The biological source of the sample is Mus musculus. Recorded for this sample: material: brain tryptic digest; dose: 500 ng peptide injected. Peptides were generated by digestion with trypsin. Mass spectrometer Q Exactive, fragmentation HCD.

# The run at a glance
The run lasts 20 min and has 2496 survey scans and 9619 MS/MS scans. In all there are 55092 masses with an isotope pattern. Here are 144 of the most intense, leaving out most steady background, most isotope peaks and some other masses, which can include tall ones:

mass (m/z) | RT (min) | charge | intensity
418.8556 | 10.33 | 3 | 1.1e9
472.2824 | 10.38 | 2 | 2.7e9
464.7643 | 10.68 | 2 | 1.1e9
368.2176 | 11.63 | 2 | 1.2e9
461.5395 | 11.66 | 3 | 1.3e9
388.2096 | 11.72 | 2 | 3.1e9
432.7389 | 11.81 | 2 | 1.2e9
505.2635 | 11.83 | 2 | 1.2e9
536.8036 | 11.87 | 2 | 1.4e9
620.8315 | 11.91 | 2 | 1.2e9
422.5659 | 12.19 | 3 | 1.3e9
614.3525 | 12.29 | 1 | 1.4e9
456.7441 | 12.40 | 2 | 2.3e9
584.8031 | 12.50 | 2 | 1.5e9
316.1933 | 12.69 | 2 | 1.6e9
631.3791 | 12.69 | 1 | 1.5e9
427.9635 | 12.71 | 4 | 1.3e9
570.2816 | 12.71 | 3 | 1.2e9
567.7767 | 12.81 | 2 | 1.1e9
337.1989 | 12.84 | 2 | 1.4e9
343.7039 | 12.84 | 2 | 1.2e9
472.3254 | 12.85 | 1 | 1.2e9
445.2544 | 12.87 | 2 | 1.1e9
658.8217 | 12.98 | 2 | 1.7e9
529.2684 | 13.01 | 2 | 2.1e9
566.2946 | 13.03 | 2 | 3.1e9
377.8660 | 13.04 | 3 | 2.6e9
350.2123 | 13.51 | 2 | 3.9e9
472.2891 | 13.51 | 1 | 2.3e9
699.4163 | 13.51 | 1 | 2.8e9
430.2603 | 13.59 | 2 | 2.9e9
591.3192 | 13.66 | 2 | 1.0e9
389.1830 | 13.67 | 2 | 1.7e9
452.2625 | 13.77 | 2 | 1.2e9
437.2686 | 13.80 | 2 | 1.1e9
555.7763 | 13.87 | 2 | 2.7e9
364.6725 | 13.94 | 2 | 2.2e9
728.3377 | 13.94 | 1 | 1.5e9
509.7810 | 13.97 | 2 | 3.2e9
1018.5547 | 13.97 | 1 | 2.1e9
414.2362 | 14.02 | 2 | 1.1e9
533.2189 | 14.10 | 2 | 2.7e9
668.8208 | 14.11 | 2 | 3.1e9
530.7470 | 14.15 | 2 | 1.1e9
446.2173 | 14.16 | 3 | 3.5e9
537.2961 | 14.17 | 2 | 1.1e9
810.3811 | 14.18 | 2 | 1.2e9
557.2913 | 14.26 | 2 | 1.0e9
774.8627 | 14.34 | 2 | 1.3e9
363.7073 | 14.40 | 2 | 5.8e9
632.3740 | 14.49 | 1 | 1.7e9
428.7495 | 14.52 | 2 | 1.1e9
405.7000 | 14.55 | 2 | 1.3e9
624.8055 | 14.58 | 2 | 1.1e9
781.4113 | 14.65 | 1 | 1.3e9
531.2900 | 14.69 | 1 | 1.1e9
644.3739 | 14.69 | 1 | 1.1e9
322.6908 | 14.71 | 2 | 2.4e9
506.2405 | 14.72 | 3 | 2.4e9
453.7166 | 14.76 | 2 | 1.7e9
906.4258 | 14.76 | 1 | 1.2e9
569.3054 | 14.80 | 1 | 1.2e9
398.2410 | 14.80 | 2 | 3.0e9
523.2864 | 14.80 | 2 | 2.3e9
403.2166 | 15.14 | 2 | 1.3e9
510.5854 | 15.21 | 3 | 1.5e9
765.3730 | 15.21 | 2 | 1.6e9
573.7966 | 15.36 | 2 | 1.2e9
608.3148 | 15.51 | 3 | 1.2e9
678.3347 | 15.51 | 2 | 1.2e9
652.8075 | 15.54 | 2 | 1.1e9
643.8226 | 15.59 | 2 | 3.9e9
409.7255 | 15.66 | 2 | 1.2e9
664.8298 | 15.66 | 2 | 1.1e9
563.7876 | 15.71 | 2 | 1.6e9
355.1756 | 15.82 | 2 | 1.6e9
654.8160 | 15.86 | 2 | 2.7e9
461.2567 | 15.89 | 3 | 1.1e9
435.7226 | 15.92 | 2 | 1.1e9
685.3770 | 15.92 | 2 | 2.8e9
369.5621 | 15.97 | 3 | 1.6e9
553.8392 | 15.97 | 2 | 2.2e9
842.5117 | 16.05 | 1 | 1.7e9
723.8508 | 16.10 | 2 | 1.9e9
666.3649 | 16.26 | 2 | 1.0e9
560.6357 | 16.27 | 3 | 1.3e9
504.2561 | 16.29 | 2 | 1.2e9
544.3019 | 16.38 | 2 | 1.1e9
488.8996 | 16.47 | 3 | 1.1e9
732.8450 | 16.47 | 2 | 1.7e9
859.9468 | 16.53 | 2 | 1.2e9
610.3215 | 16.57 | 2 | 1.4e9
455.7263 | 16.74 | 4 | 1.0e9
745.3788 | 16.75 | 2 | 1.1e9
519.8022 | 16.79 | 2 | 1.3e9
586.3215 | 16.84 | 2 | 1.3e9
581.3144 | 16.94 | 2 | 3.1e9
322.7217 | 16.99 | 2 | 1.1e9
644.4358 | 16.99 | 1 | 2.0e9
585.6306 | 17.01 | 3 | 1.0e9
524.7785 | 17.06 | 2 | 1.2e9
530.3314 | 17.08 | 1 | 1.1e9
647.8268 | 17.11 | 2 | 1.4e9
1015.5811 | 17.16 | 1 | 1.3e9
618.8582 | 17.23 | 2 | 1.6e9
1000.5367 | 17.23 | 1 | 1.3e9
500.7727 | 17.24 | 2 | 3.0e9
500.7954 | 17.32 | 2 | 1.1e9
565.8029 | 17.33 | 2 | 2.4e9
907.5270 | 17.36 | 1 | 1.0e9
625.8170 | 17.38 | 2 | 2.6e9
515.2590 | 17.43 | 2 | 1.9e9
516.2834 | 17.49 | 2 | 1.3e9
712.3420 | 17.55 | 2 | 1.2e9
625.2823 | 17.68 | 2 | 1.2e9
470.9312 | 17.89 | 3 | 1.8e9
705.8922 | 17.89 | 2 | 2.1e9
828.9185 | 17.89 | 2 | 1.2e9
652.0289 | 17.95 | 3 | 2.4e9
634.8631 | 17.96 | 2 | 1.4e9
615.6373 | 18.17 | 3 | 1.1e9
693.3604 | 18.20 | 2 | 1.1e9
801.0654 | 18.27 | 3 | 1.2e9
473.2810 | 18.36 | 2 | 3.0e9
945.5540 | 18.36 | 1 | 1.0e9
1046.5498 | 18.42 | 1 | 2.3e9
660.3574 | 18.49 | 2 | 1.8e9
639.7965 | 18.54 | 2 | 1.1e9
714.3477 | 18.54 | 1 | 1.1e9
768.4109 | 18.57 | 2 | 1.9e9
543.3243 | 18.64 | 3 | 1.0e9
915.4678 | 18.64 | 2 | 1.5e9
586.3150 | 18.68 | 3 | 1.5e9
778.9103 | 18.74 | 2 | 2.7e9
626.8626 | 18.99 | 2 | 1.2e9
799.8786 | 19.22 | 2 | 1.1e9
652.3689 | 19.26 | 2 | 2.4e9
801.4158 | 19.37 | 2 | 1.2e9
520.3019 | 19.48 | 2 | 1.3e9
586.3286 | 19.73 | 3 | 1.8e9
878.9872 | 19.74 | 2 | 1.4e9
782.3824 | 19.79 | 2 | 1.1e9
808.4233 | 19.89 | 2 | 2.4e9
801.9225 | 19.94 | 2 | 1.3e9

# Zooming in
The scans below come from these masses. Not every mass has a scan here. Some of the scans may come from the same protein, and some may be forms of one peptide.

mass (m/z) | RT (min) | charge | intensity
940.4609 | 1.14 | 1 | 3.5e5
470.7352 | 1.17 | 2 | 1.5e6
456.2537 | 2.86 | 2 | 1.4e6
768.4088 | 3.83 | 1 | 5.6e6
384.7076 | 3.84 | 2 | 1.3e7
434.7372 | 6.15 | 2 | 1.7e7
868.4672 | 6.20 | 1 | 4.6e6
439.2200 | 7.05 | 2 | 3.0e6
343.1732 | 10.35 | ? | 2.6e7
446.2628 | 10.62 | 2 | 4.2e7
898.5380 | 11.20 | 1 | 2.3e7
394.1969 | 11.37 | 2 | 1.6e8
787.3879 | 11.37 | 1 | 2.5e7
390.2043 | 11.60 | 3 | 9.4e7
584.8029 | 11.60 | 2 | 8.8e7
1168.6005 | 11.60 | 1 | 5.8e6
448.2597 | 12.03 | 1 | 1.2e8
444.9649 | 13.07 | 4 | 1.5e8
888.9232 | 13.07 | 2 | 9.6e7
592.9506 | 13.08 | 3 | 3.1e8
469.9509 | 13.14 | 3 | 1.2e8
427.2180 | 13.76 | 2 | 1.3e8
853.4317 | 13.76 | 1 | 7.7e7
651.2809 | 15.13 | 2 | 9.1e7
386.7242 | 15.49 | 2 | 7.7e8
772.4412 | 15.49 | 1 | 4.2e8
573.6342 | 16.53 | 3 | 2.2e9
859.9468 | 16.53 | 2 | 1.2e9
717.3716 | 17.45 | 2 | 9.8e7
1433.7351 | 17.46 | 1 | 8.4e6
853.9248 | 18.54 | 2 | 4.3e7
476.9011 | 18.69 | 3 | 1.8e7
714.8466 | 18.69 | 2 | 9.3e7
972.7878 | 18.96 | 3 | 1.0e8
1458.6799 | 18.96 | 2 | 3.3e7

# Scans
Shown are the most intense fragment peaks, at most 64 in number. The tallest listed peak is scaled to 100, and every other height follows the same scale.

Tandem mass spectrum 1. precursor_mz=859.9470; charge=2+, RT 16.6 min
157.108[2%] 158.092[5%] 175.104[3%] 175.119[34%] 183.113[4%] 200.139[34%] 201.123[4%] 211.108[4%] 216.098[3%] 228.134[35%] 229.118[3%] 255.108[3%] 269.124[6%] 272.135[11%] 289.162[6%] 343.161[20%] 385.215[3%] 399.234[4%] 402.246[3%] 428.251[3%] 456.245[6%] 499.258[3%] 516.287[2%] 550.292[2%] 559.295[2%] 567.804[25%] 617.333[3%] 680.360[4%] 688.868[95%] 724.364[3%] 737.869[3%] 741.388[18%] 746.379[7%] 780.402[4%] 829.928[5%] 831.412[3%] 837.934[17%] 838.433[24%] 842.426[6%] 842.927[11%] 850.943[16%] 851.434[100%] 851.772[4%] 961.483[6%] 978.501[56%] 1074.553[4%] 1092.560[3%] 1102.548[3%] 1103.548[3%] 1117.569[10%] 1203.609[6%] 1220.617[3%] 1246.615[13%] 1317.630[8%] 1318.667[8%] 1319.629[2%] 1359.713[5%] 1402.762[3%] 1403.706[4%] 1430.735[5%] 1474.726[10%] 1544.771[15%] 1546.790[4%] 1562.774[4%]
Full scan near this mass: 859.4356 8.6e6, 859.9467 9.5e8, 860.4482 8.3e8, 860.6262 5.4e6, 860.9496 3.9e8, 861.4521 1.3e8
ID: NLDIERPTYTNLNR
Estimated probability: 99%
Protein: Tubulin alpha-1A chain (Tuba1a, P68369) (or a close relative)
Explained peaks:
175.119,y1 +R
289.162,y2 +N
402.246,y3 +L
516.287,y4 +N
617.333,y5 +T
780.402,y6 +Y
978.501,y8 +PT
567.804,y9²⁺ +R
688.868,y11²⁺ +IE
746.379,y12²⁺ +D
228.134,b2 +NL
343.161,b3 +D
456.245,b4 +I
741.388,b6 +ER
838.433,b7 +P
1102.548,b9 +TY
1203.609,b10 +T
1317.630,b11 +N
1430.735,b12 +L
1544.771,b13 +N
157.108,y1-H2O
158.092,y1-NH3
272.135,y2-NH3
385.215,y3-NH3
499.258,y4-NH3
961.483,y8-NH3
1117.569,y9-NH3
559.295,y9-NH3²⁺
1246.615,y10-NH3
1359.713,y11-NH3
680.360,y11-NH3²⁺
1474.726,y12-NH3
737.869,y12-NH3²⁺
211.108,b2-NH3
724.364,b6-NH3
200.139,a2
428.251,a4
1074.553,a9
850.943,precursor-H2O²⁺
851.434,precursor-NH3²⁺
201.123,int LD-CO
216.098,int TN
229.118,int LD
399.234,int IER
1103.548,b9 iso1

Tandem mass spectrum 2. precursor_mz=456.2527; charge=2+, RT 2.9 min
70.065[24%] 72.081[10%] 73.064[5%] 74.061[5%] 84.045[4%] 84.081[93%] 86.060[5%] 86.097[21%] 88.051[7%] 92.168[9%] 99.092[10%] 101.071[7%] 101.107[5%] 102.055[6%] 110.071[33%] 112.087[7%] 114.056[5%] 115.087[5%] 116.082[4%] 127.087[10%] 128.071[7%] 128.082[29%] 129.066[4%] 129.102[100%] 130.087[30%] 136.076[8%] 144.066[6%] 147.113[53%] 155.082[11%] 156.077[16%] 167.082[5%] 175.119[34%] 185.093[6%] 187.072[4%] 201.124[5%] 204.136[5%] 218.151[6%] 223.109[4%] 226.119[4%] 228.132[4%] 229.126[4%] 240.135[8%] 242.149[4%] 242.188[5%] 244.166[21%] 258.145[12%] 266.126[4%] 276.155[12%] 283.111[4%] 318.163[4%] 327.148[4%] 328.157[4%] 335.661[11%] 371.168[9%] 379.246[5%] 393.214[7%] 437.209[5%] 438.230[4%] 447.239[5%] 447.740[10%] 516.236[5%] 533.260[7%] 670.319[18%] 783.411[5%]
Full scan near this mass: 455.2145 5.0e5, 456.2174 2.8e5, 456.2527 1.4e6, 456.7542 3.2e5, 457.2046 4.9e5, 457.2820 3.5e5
ID: KLHQEEK
Estimated probability: 99%
Protein: Septin-6 (Septin6, Q9R1T4)
Explained peaks:
147.113,y1 +K
276.155,y2 +E
533.260,y4 +QE
670.319,y5 +H
335.661,y5²⁺
783.411,y6 +L
242.188,b2 +KL
379.246,b3 +H
129.102,y1-H2O
130.087,y1-NH3
258.145,y2-H2O
516.236,y4-NH3
327.148,y5-NH3²⁺
101.107,a1
447.239,precursor-H2O²⁺
447.740,precursor-NH3²⁺
84.045,immonium E-H2O
84.081,immonium K-NH3
86.097,immonium L/I
101.071,immonium Q
102.055,immonium E
110.071,immonium H

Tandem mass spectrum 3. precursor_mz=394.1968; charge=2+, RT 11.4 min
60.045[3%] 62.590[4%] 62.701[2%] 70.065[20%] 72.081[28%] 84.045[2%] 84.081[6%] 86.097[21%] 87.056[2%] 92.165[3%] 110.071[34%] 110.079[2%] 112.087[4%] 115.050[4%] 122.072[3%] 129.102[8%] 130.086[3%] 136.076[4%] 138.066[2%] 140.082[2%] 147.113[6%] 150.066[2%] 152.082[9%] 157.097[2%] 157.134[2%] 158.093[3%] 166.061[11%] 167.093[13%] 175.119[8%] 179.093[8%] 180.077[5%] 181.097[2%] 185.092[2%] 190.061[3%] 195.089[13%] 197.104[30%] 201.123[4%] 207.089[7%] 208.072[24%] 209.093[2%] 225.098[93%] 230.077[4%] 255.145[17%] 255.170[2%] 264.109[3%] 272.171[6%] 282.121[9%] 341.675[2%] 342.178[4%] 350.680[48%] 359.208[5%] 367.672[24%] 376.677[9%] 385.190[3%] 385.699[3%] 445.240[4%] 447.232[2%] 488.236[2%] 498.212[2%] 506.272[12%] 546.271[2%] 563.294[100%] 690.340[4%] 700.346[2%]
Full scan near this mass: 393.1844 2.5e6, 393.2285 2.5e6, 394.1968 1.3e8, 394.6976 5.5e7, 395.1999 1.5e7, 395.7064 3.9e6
ID: SHGFSPR
Estimated probability: 99%
Protein: Tyrosine-protein phosphatase non-receptor type substrate 1 (Sirpa, P97797) (or a close relative)
Explained peaks:
175.119,y1 +R
272.171,y2 +P
359.208,y3 +S
506.272,y4 +F
563.294,y5 +G
700.346,y6 +H
350.680,y6²⁺
225.098,b2 +SH
282.121,b3 +G
158.093,y1-NH3
255.145,y2-NH3
342.178,y3-NH3
546.271,y5-NH3
341.675,y6-H2O²⁺
207.089,b2-H2O
264.109,b3-H2O
498.212,b5-H2O
60.045,a1
197.104,a2
385.190,precursor-H2O²⁺
157.097,int SP-CO
167.093,int HG-CO
185.092,int SP
195.089,int HG
70.065,immonium P
110.071,immonium H
112.087,immonium R-NH3

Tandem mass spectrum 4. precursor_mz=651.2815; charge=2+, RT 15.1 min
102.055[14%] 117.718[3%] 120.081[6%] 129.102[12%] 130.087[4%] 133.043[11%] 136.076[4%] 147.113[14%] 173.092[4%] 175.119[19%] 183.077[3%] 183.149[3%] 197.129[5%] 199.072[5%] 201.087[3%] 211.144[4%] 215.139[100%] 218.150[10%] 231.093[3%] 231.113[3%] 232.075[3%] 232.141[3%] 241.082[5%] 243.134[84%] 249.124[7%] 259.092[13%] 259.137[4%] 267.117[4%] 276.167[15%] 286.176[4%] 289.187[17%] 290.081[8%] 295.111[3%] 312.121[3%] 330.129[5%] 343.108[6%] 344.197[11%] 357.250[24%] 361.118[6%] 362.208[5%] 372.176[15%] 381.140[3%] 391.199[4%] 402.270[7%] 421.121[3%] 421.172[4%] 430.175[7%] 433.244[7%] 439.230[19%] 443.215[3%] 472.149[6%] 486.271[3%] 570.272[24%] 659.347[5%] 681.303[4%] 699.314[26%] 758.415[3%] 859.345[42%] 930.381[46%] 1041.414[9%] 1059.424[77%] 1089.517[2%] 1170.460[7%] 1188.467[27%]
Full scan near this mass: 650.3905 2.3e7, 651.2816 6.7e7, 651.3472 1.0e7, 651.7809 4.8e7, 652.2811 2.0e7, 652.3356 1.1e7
ID: IEEAC(cam)EMYTR
Estimated probability: 99%
Protein: Beta-soluble NSF attachment protein (Napb, P28663)
Explained peaks:
175.119,y1 +R
276.167,y2 +T
439.230,y3 +Y
570.272,y4 +M
699.314,y5 +E
859.345,y6 +C(cam)
430.175,y6²⁺
930.381,y7 +A
1059.424,y8 +E
1188.467,y9 +E
243.134,b2 +IE
372.176,b3 +E
443.215,b4 +A
259.137,y2-NH3
681.303,y5-H2O
421.172,y6-H2O²⁺
1041.414,y8-H2O
1170.460,y9-H2O
215.139,a2
173.092,int EA-CO
183.077,int EA-H2O
201.087,int EA
232.075,int AC(cam)
241.082,int EE-H2O
259.092,int EE
267.117,int MY-CO
290.081,int C(cam)E
295.111,int MY
312.121,int EEA-H2O
330.129,int EEA
343.108,int EAC(cam)-H2O
361.118,int EAC(cam)
421.121,int C(cam)EM
102.055,immonium E
133.043,immonium C(cam)
136.076,immonium Y

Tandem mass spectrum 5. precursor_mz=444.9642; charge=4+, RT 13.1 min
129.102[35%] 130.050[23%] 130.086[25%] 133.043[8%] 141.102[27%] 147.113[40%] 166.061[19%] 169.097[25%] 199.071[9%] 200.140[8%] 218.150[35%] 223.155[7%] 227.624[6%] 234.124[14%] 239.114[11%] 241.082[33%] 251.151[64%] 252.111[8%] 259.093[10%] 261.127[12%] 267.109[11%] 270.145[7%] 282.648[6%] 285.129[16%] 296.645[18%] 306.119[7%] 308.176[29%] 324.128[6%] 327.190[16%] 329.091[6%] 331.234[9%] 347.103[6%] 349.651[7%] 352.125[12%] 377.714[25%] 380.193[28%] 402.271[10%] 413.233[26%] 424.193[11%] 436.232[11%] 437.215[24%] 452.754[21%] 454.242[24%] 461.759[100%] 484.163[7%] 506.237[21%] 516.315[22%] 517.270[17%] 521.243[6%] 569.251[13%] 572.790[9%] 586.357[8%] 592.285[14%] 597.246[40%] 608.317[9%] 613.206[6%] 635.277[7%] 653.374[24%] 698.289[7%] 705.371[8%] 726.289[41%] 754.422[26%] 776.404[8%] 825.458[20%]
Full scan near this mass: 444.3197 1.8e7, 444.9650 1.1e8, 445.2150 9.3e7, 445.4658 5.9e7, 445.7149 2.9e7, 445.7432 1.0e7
ID: IHEGC(cam)EEPATHNALAK
Estimated probability: 99%
Protein: Clathrin heavy chain 1 (Cltc, Q68FD5)
Explained peaks:
147.113,y1 +K
218.150,y2 +A
331.234,y3 +L
402.271,y4 +A
516.315,y5 +N
653.374,y6 +H
327.190,y6²⁺
754.422,y7 +T
377.714,y7²⁺
825.458,y8 +A
413.233,y8²⁺
461.759,y9²⁺ +P
308.176,y9³⁺
251.151,b2 +IH
380.193,b3 +E
437.215,b4 +G
597.246,b5 +C(cam)
726.289,b6 +E
129.102,y1-H2O
130.086,y1-NH3
200.140,y2-H2O
452.754,y9-H2O²⁺
223.155,a2
569.251,a5
698.289,a6
141.102,int PA-CO
169.097,int PA
239.114,int TH
241.082,int EE-H2O
252.111,int HN
259.093,int EE
267.109,int HE
270.145,int PAT
306.119,int HEG-H2O
324.128,int HEG
329.091,int EGC(cam)-H2O
347.103,int EGC(cam)
424.193,int ATHN
436.232,int HNAL
484.163,int HEGC(cam)
521.243,int PATHN
592.285,int PATHNA
133.043,immonium C(cam)

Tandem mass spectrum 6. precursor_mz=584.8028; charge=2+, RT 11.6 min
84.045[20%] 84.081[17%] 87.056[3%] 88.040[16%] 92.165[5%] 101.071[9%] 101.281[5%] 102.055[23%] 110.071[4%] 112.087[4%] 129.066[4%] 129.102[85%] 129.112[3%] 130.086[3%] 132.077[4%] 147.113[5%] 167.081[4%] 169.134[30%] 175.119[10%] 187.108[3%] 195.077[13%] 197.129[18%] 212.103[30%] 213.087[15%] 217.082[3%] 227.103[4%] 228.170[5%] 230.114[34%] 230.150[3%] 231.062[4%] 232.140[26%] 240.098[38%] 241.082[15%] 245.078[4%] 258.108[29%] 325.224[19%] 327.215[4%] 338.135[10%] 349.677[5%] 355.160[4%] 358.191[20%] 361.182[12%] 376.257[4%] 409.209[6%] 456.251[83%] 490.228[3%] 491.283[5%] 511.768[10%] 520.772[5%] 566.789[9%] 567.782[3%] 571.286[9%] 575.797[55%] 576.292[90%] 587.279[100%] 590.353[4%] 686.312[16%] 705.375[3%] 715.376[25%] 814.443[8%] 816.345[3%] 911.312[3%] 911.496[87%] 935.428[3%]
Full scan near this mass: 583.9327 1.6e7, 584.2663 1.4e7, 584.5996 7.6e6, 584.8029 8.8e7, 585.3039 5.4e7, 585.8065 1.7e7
ID: QEPVKPEEGR
Estimated probability: 99%
Protein: Transforming protein RhoA (Rhoa, Q9QUI0)
Explained peaks:
175.119,y1 +R
232.140,y2 +G
361.182,y3 +E
490.228,y4 +E
587.279,y5 +P
715.376,y6 +K
358.191,y6²⁺
814.443,y7 +V
911.496,y8 +P
456.251,y8²⁺
520.772,y9²⁺ +E
258.108,b2 +QE
355.160,b3 +P
349.677,y6-NH3²⁺
511.768,y9-H2O²⁺
240.098,b2-H2O
241.082,b2-NH3
338.135,b3-NH3
101.071,a1
230.114,a2
575.797,precursor-H2O²⁺
576.292,precursor-NH3²⁺
169.134,int PV-CO
197.129,int PV
227.103,int EP
228.170,int VK
325.224,int PVK
84.045,immonium E-H2O
84.081,immonium K-NH3
102.055,immonium E
112.087,immonium R-NH3
129.112,immonium R

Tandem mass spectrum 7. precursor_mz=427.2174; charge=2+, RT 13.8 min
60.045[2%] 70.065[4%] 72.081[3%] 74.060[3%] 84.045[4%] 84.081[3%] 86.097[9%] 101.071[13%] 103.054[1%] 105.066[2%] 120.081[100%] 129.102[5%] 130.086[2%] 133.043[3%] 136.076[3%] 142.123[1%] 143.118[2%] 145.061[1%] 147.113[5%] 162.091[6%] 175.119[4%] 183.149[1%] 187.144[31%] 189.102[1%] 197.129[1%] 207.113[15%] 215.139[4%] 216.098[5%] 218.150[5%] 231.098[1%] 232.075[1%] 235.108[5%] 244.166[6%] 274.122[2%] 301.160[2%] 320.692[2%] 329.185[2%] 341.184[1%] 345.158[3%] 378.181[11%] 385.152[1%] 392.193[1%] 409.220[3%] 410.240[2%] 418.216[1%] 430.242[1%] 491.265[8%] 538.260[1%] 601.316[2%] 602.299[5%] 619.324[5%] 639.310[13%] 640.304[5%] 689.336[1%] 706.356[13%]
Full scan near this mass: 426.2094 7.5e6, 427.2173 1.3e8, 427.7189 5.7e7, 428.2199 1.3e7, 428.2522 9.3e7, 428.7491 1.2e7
ID: FSQIC(cam)AK
Estimated probability: 99%
Protein: ATP synthase F(1) complex subunit epsilon, mitochondrial (Atp5f1e, P56382)
Explained peaks:
147.113,y1 +K
218.150,y2 +A
378.181,y3 +C(cam)
491.265,y4 +I
619.324,y5 +Q
706.356,y6 +S
235.108,b2 +FS
129.102,y1-H2O
130.086,y1-NH3
602.299,y5-NH3
689.336,y6-NH3
345.158,b3-H2O
207.113,a2
216.098,int SQ
232.075,int C(cam)A
274.122,int IC(cam)
329.185,int SQI
60.045,immonium S
84.045,immonium Q-NH3
84.081,immonium K-NH3
86.097,immonium L/I
101.071,immonium Q
120.081,immonium F
133.043,immonium C(cam)

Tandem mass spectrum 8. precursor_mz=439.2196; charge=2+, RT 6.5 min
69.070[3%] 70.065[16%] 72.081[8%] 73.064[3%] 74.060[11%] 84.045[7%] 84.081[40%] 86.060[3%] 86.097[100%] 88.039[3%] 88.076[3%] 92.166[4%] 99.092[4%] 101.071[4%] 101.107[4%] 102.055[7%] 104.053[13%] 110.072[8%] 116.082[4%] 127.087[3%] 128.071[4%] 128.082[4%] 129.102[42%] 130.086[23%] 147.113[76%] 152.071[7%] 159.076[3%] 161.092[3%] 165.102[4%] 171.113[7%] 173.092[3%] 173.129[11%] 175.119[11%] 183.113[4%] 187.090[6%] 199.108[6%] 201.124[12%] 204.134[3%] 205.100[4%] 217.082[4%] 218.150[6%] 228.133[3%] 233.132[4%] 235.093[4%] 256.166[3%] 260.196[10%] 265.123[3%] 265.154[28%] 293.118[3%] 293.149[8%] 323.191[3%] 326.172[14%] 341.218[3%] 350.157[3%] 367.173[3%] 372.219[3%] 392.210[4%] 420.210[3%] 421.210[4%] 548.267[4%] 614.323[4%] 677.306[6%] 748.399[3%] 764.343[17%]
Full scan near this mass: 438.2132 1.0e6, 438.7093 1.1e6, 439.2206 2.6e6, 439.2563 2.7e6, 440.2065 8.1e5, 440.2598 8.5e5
ID: ISEQSDAK
Estimated probability: 99%
Protein: ATP synthase F(1) complex subunit alpha, mitochondrial (Atp5f1a, Q03265)
Explained peaks:
147.113,y1 +K
218.150,y2 +A
420.210,y4 +SD
548.267,y5 +Q
677.306,y6 +E
764.343,y7 +S
201.124,b2 +IS
129.102,y1-H2O
130.086,y1-NH3
183.113,b2-H2O
173.129,a2
217.082,int SE
84.045,immonium E-H2O
84.081,immonium K-NH3
86.097,immonium L/I
88.039,immonium D
101.071,immonium Q
101.107,immonium K
102.055,immonium E

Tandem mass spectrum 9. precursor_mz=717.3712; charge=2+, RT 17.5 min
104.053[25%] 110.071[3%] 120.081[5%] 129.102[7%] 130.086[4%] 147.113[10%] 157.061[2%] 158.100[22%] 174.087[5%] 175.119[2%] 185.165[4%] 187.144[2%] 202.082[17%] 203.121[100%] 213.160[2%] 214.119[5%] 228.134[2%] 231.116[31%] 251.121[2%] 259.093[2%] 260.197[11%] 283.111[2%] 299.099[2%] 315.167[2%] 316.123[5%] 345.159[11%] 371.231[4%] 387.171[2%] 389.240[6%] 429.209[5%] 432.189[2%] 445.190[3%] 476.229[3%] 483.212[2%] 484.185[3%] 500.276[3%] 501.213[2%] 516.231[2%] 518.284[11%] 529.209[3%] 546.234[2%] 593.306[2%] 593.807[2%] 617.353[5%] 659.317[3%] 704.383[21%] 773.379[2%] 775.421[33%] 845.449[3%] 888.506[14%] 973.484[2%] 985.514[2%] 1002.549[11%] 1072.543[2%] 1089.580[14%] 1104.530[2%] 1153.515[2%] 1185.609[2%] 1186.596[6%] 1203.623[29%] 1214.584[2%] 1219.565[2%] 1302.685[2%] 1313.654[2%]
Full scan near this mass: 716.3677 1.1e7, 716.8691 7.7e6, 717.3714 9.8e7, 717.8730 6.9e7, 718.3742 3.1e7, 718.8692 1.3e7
ID: MVNSNLASVEELK
Estimated probability: 99%
Protein: Pyruvate dehydrogenase E1 component subunit alpha, somatic form, mitochondrial (Pdha1, P35486)
Explained peaks:
147.113,y1 +K
260.197,y2 +L
389.240,y3 +E
518.284,y4 +E
617.353,y5 +V
704.383,y6 +S
775.421,y7 +A
888.506,y8 +L
1002.549,y9 +N
1089.580,y10 +S
1203.623,y11 +N
1302.685,y12 +V
231.116,b2 +MV
345.159,b3 +N
432.189,b4 +S
546.234,b5 +N
659.317,b6 +L
129.102,y1-H2O
130.086,y1-NH3
371.231,y3-H2O
500.276,y4-H2O
985.514,y9-NH3
1072.543,y10-NH3
1185.609,y11-H2O
1186.596,y11-NH3
593.306,y11-H2O²⁺
593.807,y11-NH3²⁺
529.209,b5-NH3
203.121,a2
174.087,int NS-CO
202.082,int NS
214.119,int VN
228.134,int NL
259.093,int EE
315.167,int SNL
316.123,int NSN
429.209,int NSNL
445.190,int SVEE
104.053,immonium M

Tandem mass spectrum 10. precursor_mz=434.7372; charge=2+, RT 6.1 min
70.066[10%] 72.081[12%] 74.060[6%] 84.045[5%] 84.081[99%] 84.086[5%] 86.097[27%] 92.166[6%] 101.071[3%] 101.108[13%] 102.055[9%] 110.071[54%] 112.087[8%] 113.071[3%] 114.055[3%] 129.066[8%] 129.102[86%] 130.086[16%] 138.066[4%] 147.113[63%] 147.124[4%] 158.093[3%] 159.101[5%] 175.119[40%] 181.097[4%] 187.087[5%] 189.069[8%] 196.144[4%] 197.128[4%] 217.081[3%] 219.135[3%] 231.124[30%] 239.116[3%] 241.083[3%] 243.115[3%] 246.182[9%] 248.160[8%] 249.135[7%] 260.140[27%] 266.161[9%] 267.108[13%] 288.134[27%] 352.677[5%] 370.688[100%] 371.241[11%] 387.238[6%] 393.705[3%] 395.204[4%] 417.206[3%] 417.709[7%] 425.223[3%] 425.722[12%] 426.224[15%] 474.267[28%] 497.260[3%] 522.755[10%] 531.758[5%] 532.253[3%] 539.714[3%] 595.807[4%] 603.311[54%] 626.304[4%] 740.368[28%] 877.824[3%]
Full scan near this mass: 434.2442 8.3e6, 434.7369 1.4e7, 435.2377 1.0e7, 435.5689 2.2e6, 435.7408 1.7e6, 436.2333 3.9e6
ID: KHEGLER
Estimated probability: 95%
Protein: Spectrin alpha chain, non-erythrocytic 1 (Sptan1, P16546)
Explained peaks:
175.119,y1 +R
474.267,y4 +GLE
603.311,y5 +E
740.368,y6 +H
370.688,y6²⁺
266.161,b2 +KH
395.204,b3 +E
158.093,y1-NH3
249.135,b2-NH3
101.108,a1
426.224,precursor-NH3²⁺
239.116,int HE-CO
267.108,int HE
84.045,immonium E-H2O
84.081,immonium K-NH3
86.097,immonium L/I
102.055,immonium E
110.071,immonium H
112.087,immonium R-NH3

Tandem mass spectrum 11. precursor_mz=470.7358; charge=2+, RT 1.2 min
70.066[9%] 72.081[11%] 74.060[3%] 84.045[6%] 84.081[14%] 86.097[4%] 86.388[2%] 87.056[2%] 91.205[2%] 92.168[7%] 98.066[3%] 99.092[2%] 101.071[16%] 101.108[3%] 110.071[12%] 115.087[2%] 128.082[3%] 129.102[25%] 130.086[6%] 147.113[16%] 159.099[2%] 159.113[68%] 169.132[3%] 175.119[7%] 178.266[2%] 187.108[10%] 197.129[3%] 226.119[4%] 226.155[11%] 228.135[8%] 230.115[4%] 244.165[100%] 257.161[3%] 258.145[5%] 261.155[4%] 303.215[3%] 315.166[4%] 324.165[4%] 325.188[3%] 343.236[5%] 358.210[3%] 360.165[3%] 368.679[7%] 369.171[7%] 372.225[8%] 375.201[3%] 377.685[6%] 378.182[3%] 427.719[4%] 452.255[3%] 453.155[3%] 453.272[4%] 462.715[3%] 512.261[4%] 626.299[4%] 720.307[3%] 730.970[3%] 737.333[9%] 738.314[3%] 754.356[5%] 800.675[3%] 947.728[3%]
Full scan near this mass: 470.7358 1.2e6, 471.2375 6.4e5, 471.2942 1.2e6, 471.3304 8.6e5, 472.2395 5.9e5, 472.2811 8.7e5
ID: SVQNHNNK
Estimated probability: 99%
Protein: Clathrin heavy chain 1 (Cltc, Q68FD5)
Explained peaks:
147.113,y1 +K
261.155,y2 +N
375.201,y3 +N
512.261,y4 +H
626.299,y5 +N
754.356,y6 +Q
377.685,y6²⁺
187.108,b2 +SV
315.166,b3 +Q
129.102,y1-H2O
130.086,y1-NH3
737.333,y6-NH3
369.171,y6-NH3²⁺
159.113,a2
72.081,immonium V
84.045,immonium Q-NH3
84.081,immonium K-NH3
87.056,immonium N
101.071,immonium Q
101.108,immonium K
110.071,immonium H

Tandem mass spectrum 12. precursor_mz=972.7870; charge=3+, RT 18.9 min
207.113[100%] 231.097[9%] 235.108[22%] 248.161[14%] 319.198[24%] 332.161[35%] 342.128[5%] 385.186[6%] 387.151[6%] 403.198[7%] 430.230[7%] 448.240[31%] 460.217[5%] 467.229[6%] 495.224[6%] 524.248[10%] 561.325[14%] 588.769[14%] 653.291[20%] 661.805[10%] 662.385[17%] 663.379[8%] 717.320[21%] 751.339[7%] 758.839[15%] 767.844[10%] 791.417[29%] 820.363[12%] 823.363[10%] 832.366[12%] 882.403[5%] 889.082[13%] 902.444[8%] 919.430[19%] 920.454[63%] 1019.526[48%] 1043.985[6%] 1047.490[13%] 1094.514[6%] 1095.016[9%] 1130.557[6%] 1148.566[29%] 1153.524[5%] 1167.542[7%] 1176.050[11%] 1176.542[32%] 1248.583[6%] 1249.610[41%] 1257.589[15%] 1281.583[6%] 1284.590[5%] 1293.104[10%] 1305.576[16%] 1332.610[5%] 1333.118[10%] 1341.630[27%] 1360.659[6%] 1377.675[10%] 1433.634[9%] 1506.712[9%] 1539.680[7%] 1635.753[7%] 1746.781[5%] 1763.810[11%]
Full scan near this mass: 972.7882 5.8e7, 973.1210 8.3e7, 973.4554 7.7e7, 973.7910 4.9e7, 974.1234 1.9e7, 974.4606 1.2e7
ID: SFPAYYTSHVQEEQTEVEETIEATK
Estimated probability: 99%
Protein: Neurofilament light polypeptide (Nefl, P08551)
Explained peaks:
248.161,y2 +TK
319.198,y3 +A
448.240,y4 +E
561.325,y5 +I
791.417,y7 +ET
920.454,y8 +E
1019.526,y9 +V
1148.566,y10 +E
1249.610,y11 +T
1377.675,y12 +Q
1506.712,y13 +E
1635.753,y14 +E
1763.810,y15 +Q
882.403,y15²⁺
1043.985,y18²⁺ +SHV
1094.514,y19²⁺ +T
1176.050,y20²⁺ +Y
1257.589,y21²⁺ +Y
1293.104,y22²⁺ +A
1341.630,y23²⁺ +P
235.108,b2 +SF
332.161,b3 +P
403.198,b4 +A
1153.524,b10
1281.583,b11 +Q
1539.680,b13 +EE
430.230,y4-H2O
902.444,y8-H2O
1130.557,y10-H2O
1360.659,y12-NH3
1746.781,y15-NH3
1167.542,y20-NH3²⁺
1248.583,y21-H2O²⁺
1284.590,y22-NH3²⁺
1332.610,y23-H2O²⁺
1333.118,y23-NH3²⁺
385.186,b4-H2O
207.113,a2
231.097,int TE
387.151,int QEE
495.224,int PAYY
1095.016,y19²⁺ iso1

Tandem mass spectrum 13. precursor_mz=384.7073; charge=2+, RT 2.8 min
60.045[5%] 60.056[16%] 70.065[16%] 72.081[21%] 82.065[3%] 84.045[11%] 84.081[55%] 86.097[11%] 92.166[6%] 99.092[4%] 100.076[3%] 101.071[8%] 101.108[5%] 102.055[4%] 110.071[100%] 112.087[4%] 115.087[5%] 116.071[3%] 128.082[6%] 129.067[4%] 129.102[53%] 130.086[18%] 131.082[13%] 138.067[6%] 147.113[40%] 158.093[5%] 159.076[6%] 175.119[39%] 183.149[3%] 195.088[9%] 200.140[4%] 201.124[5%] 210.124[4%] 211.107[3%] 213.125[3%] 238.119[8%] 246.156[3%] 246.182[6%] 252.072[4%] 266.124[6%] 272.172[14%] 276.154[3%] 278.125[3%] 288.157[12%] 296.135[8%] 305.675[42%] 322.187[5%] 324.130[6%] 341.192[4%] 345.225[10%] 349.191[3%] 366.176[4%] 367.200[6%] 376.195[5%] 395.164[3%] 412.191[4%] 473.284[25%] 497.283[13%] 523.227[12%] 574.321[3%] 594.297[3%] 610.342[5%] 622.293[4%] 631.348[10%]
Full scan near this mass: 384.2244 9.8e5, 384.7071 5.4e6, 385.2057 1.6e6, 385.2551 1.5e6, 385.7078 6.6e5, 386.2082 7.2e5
ID: HGEAQVK
Estimated probability: 90%
Protein: Phosphoglycerate mutase 1 (Pgam1, Q9DBJ1)
Explained peaks:
147.113,y1 +K
246.182,y2 +V
574.321,y5 +EAQ
631.348,y6 +G
195.088,b2 +HG
324.130,b3 +E
395.164,b4 +A
523.227,b5 +Q
622.293,b6 +V
129.102,y1-H2O
130.086,y1-NH3
296.135,a3
594.297,a6
376.195,precursor-NH3²⁺
72.081,immonium V
84.045,immonium E-H2O
84.081,immonium K-NH3
101.071,immonium Q
101.108,immonium K
102.055,immonium E
110.071,immonium H

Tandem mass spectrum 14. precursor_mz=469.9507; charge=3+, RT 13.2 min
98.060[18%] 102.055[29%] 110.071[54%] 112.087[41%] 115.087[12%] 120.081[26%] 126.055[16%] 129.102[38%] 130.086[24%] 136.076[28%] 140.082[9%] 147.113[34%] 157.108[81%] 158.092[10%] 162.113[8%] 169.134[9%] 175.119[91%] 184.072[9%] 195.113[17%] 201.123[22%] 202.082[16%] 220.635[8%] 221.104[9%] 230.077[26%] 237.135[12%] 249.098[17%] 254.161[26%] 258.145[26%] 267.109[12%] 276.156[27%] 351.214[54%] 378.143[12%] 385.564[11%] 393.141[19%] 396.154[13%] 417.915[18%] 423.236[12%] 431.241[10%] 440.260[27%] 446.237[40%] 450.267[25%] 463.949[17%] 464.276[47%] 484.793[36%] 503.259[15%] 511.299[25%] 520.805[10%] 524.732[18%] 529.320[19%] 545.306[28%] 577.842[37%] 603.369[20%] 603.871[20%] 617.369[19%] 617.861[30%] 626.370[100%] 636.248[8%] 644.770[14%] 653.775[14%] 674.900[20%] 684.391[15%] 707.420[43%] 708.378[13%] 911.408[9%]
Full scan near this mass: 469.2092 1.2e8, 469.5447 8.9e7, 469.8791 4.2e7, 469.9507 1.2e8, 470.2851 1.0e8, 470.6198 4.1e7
ID: RPPPPRPVAPPAR
Estimated probability: 99%
Protein: Synaptojanin-1 (Synj1, Q8CHC4)
Explained peaks:
175.119,y1 +R
440.260,y4 +PPA
220.635,y4²⁺
511.299,y5 +A
707.420,y7 +PV
529.320,y10²⁺ +PPR
577.842,y11²⁺ +P
385.564,y11³⁺
626.370,y12²⁺ +P
417.915,y12³⁺
254.161,b2 +RP
351.214,b3 +P
484.793,b9²⁺
617.369,b12²⁺ +PPA
157.108,y1-H2O
158.092,y1-NH3
423.236,y4-NH3
520.805,y10-NH3²⁺
617.861,y12-NH3²⁺
237.135,b2-NH3
431.241,b4-NH3
684.391,b6-NH3
463.949,precursor-H2O³⁺
464.276,precursor-NH3³⁺
195.113,int PP
112.087,immonium R-NH3

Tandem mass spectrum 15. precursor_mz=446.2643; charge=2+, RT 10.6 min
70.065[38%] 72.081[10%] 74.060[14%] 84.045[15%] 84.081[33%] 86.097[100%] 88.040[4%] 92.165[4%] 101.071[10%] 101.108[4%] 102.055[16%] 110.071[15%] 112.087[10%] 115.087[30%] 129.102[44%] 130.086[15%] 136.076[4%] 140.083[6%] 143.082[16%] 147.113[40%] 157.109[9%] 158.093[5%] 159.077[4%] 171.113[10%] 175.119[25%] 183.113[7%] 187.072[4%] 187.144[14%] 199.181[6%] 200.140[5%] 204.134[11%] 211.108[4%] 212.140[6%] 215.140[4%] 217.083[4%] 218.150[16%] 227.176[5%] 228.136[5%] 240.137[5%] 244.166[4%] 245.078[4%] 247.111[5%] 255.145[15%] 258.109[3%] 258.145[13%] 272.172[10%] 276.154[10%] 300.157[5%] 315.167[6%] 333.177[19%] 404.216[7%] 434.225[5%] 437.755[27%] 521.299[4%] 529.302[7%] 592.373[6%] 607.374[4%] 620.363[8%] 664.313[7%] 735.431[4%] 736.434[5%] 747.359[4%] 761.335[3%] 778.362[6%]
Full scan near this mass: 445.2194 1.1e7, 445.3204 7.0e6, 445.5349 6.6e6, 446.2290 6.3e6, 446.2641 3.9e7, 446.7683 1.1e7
ID: RVQHVPR
Estimated probability: 50%
Competing matches: RQVHVPR [10%]
The fragments do not clearly separate these candidates.
Explained peaks for the first candidate:
175.119,y1 +R
272.172,y2 +P
735.431,y6
521.299,b4
620.363,b5 +V
157.109,y1-H2O
158.093,y1-NH3
255.145,y2-NH3
592.373,a5
437.755,precursor-NH3²⁺
70.065,immonium P
72.081,immonium V
84.045,immonium Q-NH3
101.071,immonium Q
110.071,immonium H
112.087,immonium R-NH3

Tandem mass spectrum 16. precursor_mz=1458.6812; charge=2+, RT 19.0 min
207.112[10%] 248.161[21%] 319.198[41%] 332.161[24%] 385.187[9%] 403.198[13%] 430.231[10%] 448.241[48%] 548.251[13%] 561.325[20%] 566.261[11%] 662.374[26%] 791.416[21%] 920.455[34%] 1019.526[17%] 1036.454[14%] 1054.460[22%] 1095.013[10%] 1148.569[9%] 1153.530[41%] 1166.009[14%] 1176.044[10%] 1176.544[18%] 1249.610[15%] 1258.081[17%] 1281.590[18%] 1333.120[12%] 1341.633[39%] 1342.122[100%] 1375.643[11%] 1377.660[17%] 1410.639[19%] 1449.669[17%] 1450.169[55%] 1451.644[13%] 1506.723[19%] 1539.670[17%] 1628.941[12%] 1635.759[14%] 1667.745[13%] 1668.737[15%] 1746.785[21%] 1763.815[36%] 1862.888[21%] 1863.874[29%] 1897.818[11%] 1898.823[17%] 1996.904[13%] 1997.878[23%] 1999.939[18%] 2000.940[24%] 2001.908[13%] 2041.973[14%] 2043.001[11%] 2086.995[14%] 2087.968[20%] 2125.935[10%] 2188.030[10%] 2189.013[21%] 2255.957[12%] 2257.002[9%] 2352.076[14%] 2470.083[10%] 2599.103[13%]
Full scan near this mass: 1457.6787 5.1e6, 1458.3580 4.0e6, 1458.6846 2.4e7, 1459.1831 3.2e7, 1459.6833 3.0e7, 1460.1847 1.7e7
The same neutral mass as scan 12, in a different charge state and at about the same time. The peaks in common include scan 12's y10, y11, y12, y13, y14, y15, y20²⁺ and y23²⁺.
ID: SFPAYYTSHVQEEQTEVEETIEATK
Estimated probability: 99%
Protein: Neurofilament light polypeptide (Nefl, P08551)
Explained peaks:
248.161,y2 +TK
319.198,y3 +A
448.241,y4 +E
561.325,y5 +I
662.374,y6 +T
791.416,y7 +E
920.455,y8 +E
1019.526,y9 +V
1148.569,y10 +E
1249.610,y11 +T
1377.660,y12 +Q
1506.723,y13 +E
1635.759,y14 +E
1763.815,y15 +Q
1862.888,y16 +V
1999.939,y17 +H
2086.995,y18 +S
2188.030,y19 +T
1176.044,y20²⁺ +Y
1341.633,y23²⁺ +PAY
332.161,b3 +SFP
403.198,b4 +A
566.261,b5 +Y
1054.460,b9
1153.530,b10 +V
1281.590,b11 +Q
1410.639,b12 +E
1539.670,b13 +E
1667.745,b14 +Q
1897.818,b16 +TE
1996.904,b17 +V
2125.935,b18 +E
430.231,y4-H2O
1746.785,y15-NH3
1333.120,y23-NH3²⁺
385.187,b4-H2O
548.251,b5-H2O
1036.454,b9-H2O
207.112,a2
1449.669,precursor-H2O²⁺
1450.169,precursor-NH3²⁺
1176.544,y20²⁺ iso1
1668.737,b14 iso1
1898.823,b16 iso1
2000.940,y17 iso1

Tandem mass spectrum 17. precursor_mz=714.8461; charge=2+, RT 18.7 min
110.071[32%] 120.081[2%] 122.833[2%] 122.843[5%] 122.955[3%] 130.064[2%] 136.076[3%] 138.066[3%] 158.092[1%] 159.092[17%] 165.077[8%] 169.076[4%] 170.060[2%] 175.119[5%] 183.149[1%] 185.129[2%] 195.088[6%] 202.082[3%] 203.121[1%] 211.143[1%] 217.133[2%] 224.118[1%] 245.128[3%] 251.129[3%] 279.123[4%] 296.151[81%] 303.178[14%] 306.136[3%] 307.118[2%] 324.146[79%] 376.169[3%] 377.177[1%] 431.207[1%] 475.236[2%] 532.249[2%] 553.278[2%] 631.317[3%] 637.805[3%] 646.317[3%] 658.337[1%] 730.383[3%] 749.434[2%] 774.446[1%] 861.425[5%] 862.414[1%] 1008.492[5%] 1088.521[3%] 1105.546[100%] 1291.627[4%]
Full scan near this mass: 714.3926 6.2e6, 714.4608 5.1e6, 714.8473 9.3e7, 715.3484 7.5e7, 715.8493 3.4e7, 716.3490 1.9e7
ID: HWPFMVVNDAGR
Estimated probability: 99%
Protein: Heat shock cognate 71 kDa protein (Hspa8, P63017)
Explained peaks:
175.119,y1 +R
303.178,y3 +AG
532.249,y5 +ND
631.317,y6 +V
730.383,y7 +V
861.425,y8 +M
1008.492,y9 +F
1105.546,y10 +P
553.278,y10²⁺
1291.627,y11 +W
646.317,y11²⁺
324.146,b2 +HW
158.092,y1-NH3
1088.521,y10-NH3
637.805,y11-NH3²⁺
306.136,b2-H2O
296.151,a2
217.133,int PF-CO
245.128,int PF
376.169,int PFM
431.207,int WPF
475.236,int PFMV
110.071,immonium H
120.081,immonium F
159.092,immonium W

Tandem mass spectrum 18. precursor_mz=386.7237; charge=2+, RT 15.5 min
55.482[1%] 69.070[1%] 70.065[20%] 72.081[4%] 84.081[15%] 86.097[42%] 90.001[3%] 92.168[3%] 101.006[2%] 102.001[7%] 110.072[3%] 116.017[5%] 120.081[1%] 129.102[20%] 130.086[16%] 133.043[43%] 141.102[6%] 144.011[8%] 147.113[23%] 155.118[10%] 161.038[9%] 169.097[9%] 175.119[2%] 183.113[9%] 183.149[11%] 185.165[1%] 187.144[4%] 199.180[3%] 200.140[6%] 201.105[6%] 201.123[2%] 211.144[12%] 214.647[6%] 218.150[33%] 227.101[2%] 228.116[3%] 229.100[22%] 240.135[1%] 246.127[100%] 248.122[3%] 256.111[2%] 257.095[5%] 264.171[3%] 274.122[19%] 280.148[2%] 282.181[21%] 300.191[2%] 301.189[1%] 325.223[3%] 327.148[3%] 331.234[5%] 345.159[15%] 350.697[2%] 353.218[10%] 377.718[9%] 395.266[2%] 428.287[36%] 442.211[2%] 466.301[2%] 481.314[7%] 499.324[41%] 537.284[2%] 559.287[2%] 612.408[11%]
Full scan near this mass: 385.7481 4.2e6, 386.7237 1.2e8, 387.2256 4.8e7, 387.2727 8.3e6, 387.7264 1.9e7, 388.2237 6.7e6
ID: C(cam)LAPLAK
Estimated probability: 99%
Protein: Glyceraldehyde-3-phosphate dehydrogenase (Gapdh, P16858) (or a close relative)
Explained peaks:
147.113,y1 +K
218.150,y2 +A
331.234,y3 +L
428.287,y4 +P
214.647,y4²⁺
499.324,y5 +A
612.408,y6 +L
274.122,b2 +C(cam)L
345.159,b3 +A
442.211,b4 +P
129.102,y1-H2O
130.086,y1-NH3
200.140,y2-H2O
201.123,y2-NH3
256.111,b2-H2O
327.148,b3-H2O
537.284,b5-H2O
133.043,a1
246.127,a2
377.718,precursor-H2O²⁺
141.102,int AP-CO
169.097,int AP
183.149,int PL-CO
211.144,int PL
282.181,int LAP
353.218,int APLA
395.266,int LAPL
70.065,immonium P
84.081,immonium K-NH3
86.097,immonium L/I

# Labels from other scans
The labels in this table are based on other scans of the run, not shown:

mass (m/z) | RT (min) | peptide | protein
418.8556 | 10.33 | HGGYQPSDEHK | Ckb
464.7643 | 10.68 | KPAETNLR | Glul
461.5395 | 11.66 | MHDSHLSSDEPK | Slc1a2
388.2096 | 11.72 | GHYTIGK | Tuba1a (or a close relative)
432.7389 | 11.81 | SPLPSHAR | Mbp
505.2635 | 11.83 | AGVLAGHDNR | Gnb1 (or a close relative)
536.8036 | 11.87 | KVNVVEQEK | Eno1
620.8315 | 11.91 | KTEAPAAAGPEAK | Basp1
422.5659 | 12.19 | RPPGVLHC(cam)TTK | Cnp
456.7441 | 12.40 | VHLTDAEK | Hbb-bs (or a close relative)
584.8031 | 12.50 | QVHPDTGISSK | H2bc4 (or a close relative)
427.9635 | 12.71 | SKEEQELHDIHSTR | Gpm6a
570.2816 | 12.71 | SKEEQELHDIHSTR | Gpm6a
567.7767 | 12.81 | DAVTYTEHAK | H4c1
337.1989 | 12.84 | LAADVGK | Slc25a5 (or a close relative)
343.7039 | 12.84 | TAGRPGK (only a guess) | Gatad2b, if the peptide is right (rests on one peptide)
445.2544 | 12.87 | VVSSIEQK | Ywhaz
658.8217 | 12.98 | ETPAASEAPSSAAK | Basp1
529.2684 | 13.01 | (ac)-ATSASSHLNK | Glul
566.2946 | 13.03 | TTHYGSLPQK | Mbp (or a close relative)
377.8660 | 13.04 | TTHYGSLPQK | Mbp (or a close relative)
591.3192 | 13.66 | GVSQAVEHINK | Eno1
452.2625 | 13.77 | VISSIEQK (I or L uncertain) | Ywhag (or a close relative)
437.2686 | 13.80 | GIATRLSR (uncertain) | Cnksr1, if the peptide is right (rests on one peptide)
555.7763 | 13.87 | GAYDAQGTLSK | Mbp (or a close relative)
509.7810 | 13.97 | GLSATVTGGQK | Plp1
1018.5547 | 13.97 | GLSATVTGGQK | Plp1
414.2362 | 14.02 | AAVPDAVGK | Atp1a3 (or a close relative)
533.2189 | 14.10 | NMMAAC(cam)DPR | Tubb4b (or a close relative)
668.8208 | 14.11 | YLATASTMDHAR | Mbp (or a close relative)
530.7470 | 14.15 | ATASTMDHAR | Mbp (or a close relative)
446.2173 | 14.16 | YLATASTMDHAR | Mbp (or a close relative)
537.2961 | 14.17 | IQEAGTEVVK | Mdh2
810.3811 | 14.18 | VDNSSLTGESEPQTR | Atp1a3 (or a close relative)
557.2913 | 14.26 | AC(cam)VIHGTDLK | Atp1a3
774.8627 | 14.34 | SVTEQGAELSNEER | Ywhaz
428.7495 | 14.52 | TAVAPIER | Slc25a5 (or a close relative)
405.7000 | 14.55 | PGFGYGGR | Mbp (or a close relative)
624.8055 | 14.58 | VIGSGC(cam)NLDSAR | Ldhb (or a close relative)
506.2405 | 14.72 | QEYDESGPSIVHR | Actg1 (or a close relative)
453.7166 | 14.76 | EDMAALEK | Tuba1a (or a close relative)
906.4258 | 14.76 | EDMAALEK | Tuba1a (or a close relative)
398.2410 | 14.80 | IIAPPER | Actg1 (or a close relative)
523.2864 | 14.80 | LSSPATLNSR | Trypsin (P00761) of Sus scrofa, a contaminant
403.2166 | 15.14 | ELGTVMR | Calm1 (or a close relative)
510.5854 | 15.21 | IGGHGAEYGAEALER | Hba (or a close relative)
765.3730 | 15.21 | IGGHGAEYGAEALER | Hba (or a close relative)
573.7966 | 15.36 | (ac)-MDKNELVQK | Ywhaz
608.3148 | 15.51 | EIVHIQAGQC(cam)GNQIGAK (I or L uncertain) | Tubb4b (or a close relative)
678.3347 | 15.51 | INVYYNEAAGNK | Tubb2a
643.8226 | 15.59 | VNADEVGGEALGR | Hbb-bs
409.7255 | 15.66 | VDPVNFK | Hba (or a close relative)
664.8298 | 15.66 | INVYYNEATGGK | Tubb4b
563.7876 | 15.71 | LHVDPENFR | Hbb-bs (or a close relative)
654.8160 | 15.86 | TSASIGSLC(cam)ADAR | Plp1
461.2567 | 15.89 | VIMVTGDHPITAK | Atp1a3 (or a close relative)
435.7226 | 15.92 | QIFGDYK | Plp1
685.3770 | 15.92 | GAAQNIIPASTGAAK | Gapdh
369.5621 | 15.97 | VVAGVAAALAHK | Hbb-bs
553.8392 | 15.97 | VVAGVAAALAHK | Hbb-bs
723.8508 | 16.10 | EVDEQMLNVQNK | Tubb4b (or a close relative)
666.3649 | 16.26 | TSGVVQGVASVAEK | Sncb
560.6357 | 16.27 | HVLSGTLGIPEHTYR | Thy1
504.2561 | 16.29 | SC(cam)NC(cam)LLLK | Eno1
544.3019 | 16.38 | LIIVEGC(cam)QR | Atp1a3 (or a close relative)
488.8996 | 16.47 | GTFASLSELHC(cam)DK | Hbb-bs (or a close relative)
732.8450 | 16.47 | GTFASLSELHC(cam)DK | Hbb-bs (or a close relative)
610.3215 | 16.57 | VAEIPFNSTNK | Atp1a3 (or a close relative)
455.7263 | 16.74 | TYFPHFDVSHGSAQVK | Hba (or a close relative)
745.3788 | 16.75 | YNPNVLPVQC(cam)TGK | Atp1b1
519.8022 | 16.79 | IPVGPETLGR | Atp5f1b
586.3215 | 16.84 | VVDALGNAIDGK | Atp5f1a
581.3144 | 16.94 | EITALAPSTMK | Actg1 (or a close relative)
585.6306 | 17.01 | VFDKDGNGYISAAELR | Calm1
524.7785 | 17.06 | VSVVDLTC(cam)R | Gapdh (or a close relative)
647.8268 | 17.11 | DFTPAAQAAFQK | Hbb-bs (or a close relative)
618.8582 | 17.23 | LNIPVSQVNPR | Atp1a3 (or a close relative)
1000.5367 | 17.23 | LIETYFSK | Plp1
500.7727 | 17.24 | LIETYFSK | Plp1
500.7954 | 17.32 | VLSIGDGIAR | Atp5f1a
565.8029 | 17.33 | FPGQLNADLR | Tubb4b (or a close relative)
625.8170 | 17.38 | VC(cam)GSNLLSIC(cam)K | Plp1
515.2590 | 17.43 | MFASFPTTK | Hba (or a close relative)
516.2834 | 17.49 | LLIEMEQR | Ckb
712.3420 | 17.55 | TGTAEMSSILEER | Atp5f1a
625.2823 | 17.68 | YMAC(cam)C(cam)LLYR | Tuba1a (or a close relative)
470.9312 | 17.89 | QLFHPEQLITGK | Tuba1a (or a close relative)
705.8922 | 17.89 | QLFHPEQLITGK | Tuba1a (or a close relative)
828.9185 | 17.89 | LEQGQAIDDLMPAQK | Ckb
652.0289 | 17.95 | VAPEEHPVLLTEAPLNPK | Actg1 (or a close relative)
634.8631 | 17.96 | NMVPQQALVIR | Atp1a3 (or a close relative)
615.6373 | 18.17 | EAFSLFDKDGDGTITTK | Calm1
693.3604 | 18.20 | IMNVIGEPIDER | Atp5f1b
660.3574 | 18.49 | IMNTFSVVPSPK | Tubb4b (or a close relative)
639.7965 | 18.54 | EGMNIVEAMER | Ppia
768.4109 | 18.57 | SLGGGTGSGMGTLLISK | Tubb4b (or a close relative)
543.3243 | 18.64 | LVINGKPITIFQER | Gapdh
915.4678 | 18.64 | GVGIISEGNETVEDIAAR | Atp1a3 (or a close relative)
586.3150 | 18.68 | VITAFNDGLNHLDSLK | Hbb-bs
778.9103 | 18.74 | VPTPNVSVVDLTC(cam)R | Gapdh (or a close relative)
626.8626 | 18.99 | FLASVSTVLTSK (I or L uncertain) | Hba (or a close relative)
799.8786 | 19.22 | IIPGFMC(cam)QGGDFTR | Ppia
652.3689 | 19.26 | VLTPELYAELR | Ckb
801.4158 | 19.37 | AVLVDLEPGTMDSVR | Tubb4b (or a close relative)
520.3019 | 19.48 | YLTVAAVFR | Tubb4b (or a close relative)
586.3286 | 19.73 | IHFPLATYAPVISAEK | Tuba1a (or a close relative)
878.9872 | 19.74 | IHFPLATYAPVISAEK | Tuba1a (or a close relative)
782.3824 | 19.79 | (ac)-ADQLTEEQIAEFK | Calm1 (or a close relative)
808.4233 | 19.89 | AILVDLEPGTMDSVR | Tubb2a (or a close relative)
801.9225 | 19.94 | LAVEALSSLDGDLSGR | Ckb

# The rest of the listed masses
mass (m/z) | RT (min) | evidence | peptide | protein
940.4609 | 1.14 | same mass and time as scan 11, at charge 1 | SVQNHNNK | Cltc
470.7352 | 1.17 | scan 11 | SVQNHNNK | Cltc
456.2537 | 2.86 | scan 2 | KLHQEEK | Septin6
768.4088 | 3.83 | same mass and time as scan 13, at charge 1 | HGEAQVK | Pgam1
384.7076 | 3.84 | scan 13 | HGEAQVK | Pgam1
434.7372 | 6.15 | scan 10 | KHEGLER | Sptan1
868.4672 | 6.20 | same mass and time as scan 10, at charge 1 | KHEGLER | Sptan1
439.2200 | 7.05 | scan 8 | ISEQSDAK | Atp5f1a
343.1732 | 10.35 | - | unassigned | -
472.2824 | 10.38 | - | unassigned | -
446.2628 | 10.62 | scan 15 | RVQHVPR (uncertain) | -
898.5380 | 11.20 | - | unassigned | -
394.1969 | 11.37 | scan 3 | SHGFSPR | Sirpa (or a close relative)
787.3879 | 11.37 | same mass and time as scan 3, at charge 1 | SHGFSPR | Sirpa (or a close relative)
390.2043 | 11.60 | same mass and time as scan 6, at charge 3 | QEPVKPEEGR | Rhoa
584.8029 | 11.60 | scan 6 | QEPVKPEEGR | Rhoa
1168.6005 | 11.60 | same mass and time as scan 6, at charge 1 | QEPVKPEEGR | Rhoa
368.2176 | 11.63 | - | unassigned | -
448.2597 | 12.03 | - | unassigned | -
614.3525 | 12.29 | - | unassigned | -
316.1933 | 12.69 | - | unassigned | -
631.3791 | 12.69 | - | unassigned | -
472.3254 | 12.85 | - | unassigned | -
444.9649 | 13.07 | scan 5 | IHEGC(cam)EEPATHNALAK | Cltc
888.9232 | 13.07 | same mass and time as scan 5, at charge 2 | IHEGC(cam)EEPATHNALAK | Cltc
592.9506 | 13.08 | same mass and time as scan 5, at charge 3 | IHEGC(cam)EEPATHNALAK | Cltc
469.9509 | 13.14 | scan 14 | RPPPPRPVAPPAR | Synj1
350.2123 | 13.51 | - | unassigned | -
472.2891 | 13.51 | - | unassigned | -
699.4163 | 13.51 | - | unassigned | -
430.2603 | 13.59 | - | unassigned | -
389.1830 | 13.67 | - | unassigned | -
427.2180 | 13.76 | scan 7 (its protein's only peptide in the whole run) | FSQIC(cam)AK | Atp5f1e (rests on one peptide)
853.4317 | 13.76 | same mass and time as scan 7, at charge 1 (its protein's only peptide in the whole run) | FSQIC(cam)AK | Atp5f1e (rests on one peptide)
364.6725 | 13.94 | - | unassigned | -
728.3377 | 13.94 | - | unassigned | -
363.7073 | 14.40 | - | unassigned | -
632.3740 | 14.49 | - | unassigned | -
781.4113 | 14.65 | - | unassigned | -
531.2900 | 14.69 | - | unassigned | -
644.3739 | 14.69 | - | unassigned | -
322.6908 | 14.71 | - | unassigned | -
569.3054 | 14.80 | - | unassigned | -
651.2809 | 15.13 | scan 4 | IEEAC(cam)EMYTR | Napb
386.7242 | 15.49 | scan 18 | C(cam)LAPLAK | Gapdh (or a close relative)
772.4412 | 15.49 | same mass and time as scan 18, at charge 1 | C(cam)LAPLAK | Gapdh (or a close relative)
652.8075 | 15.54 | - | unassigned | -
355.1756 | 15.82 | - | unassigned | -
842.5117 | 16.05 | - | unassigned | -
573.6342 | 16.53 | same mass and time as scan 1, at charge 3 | NLDIERPTYTNLNR | Tuba1a (or a close relative)
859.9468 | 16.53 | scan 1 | NLDIERPTYTNLNR | Tuba1a (or a close relative)
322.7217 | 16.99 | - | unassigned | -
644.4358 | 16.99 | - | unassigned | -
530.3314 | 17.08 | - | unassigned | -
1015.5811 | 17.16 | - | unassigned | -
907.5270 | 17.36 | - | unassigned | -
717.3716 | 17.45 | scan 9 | MVNSNLASVEELK | Pdha1
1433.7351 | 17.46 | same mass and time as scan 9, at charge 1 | MVNSNLASVEELK | Pdha1
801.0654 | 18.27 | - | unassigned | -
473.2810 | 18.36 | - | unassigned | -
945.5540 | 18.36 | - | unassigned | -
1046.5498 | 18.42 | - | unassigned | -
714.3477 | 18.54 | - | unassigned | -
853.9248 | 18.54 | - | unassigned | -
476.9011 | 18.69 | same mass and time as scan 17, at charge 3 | HWPFMVVNDAGR | Hspa8
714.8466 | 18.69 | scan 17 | HWPFMVVNDAGR | Hspa8
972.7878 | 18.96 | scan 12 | SFPAYYTSHVQEEQTEVEETIEATK | Nefl
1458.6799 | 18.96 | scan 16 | SFPAYYTSHVQEEQTEVEETIEATK | Nefl

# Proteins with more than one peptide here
- Scans 5 and 11: 2 peptides of Clathrin heavy chain 1 (Cltc, Q68FD5). These scans cover residues 866-881 and 1454-1461 of its 1675 residues.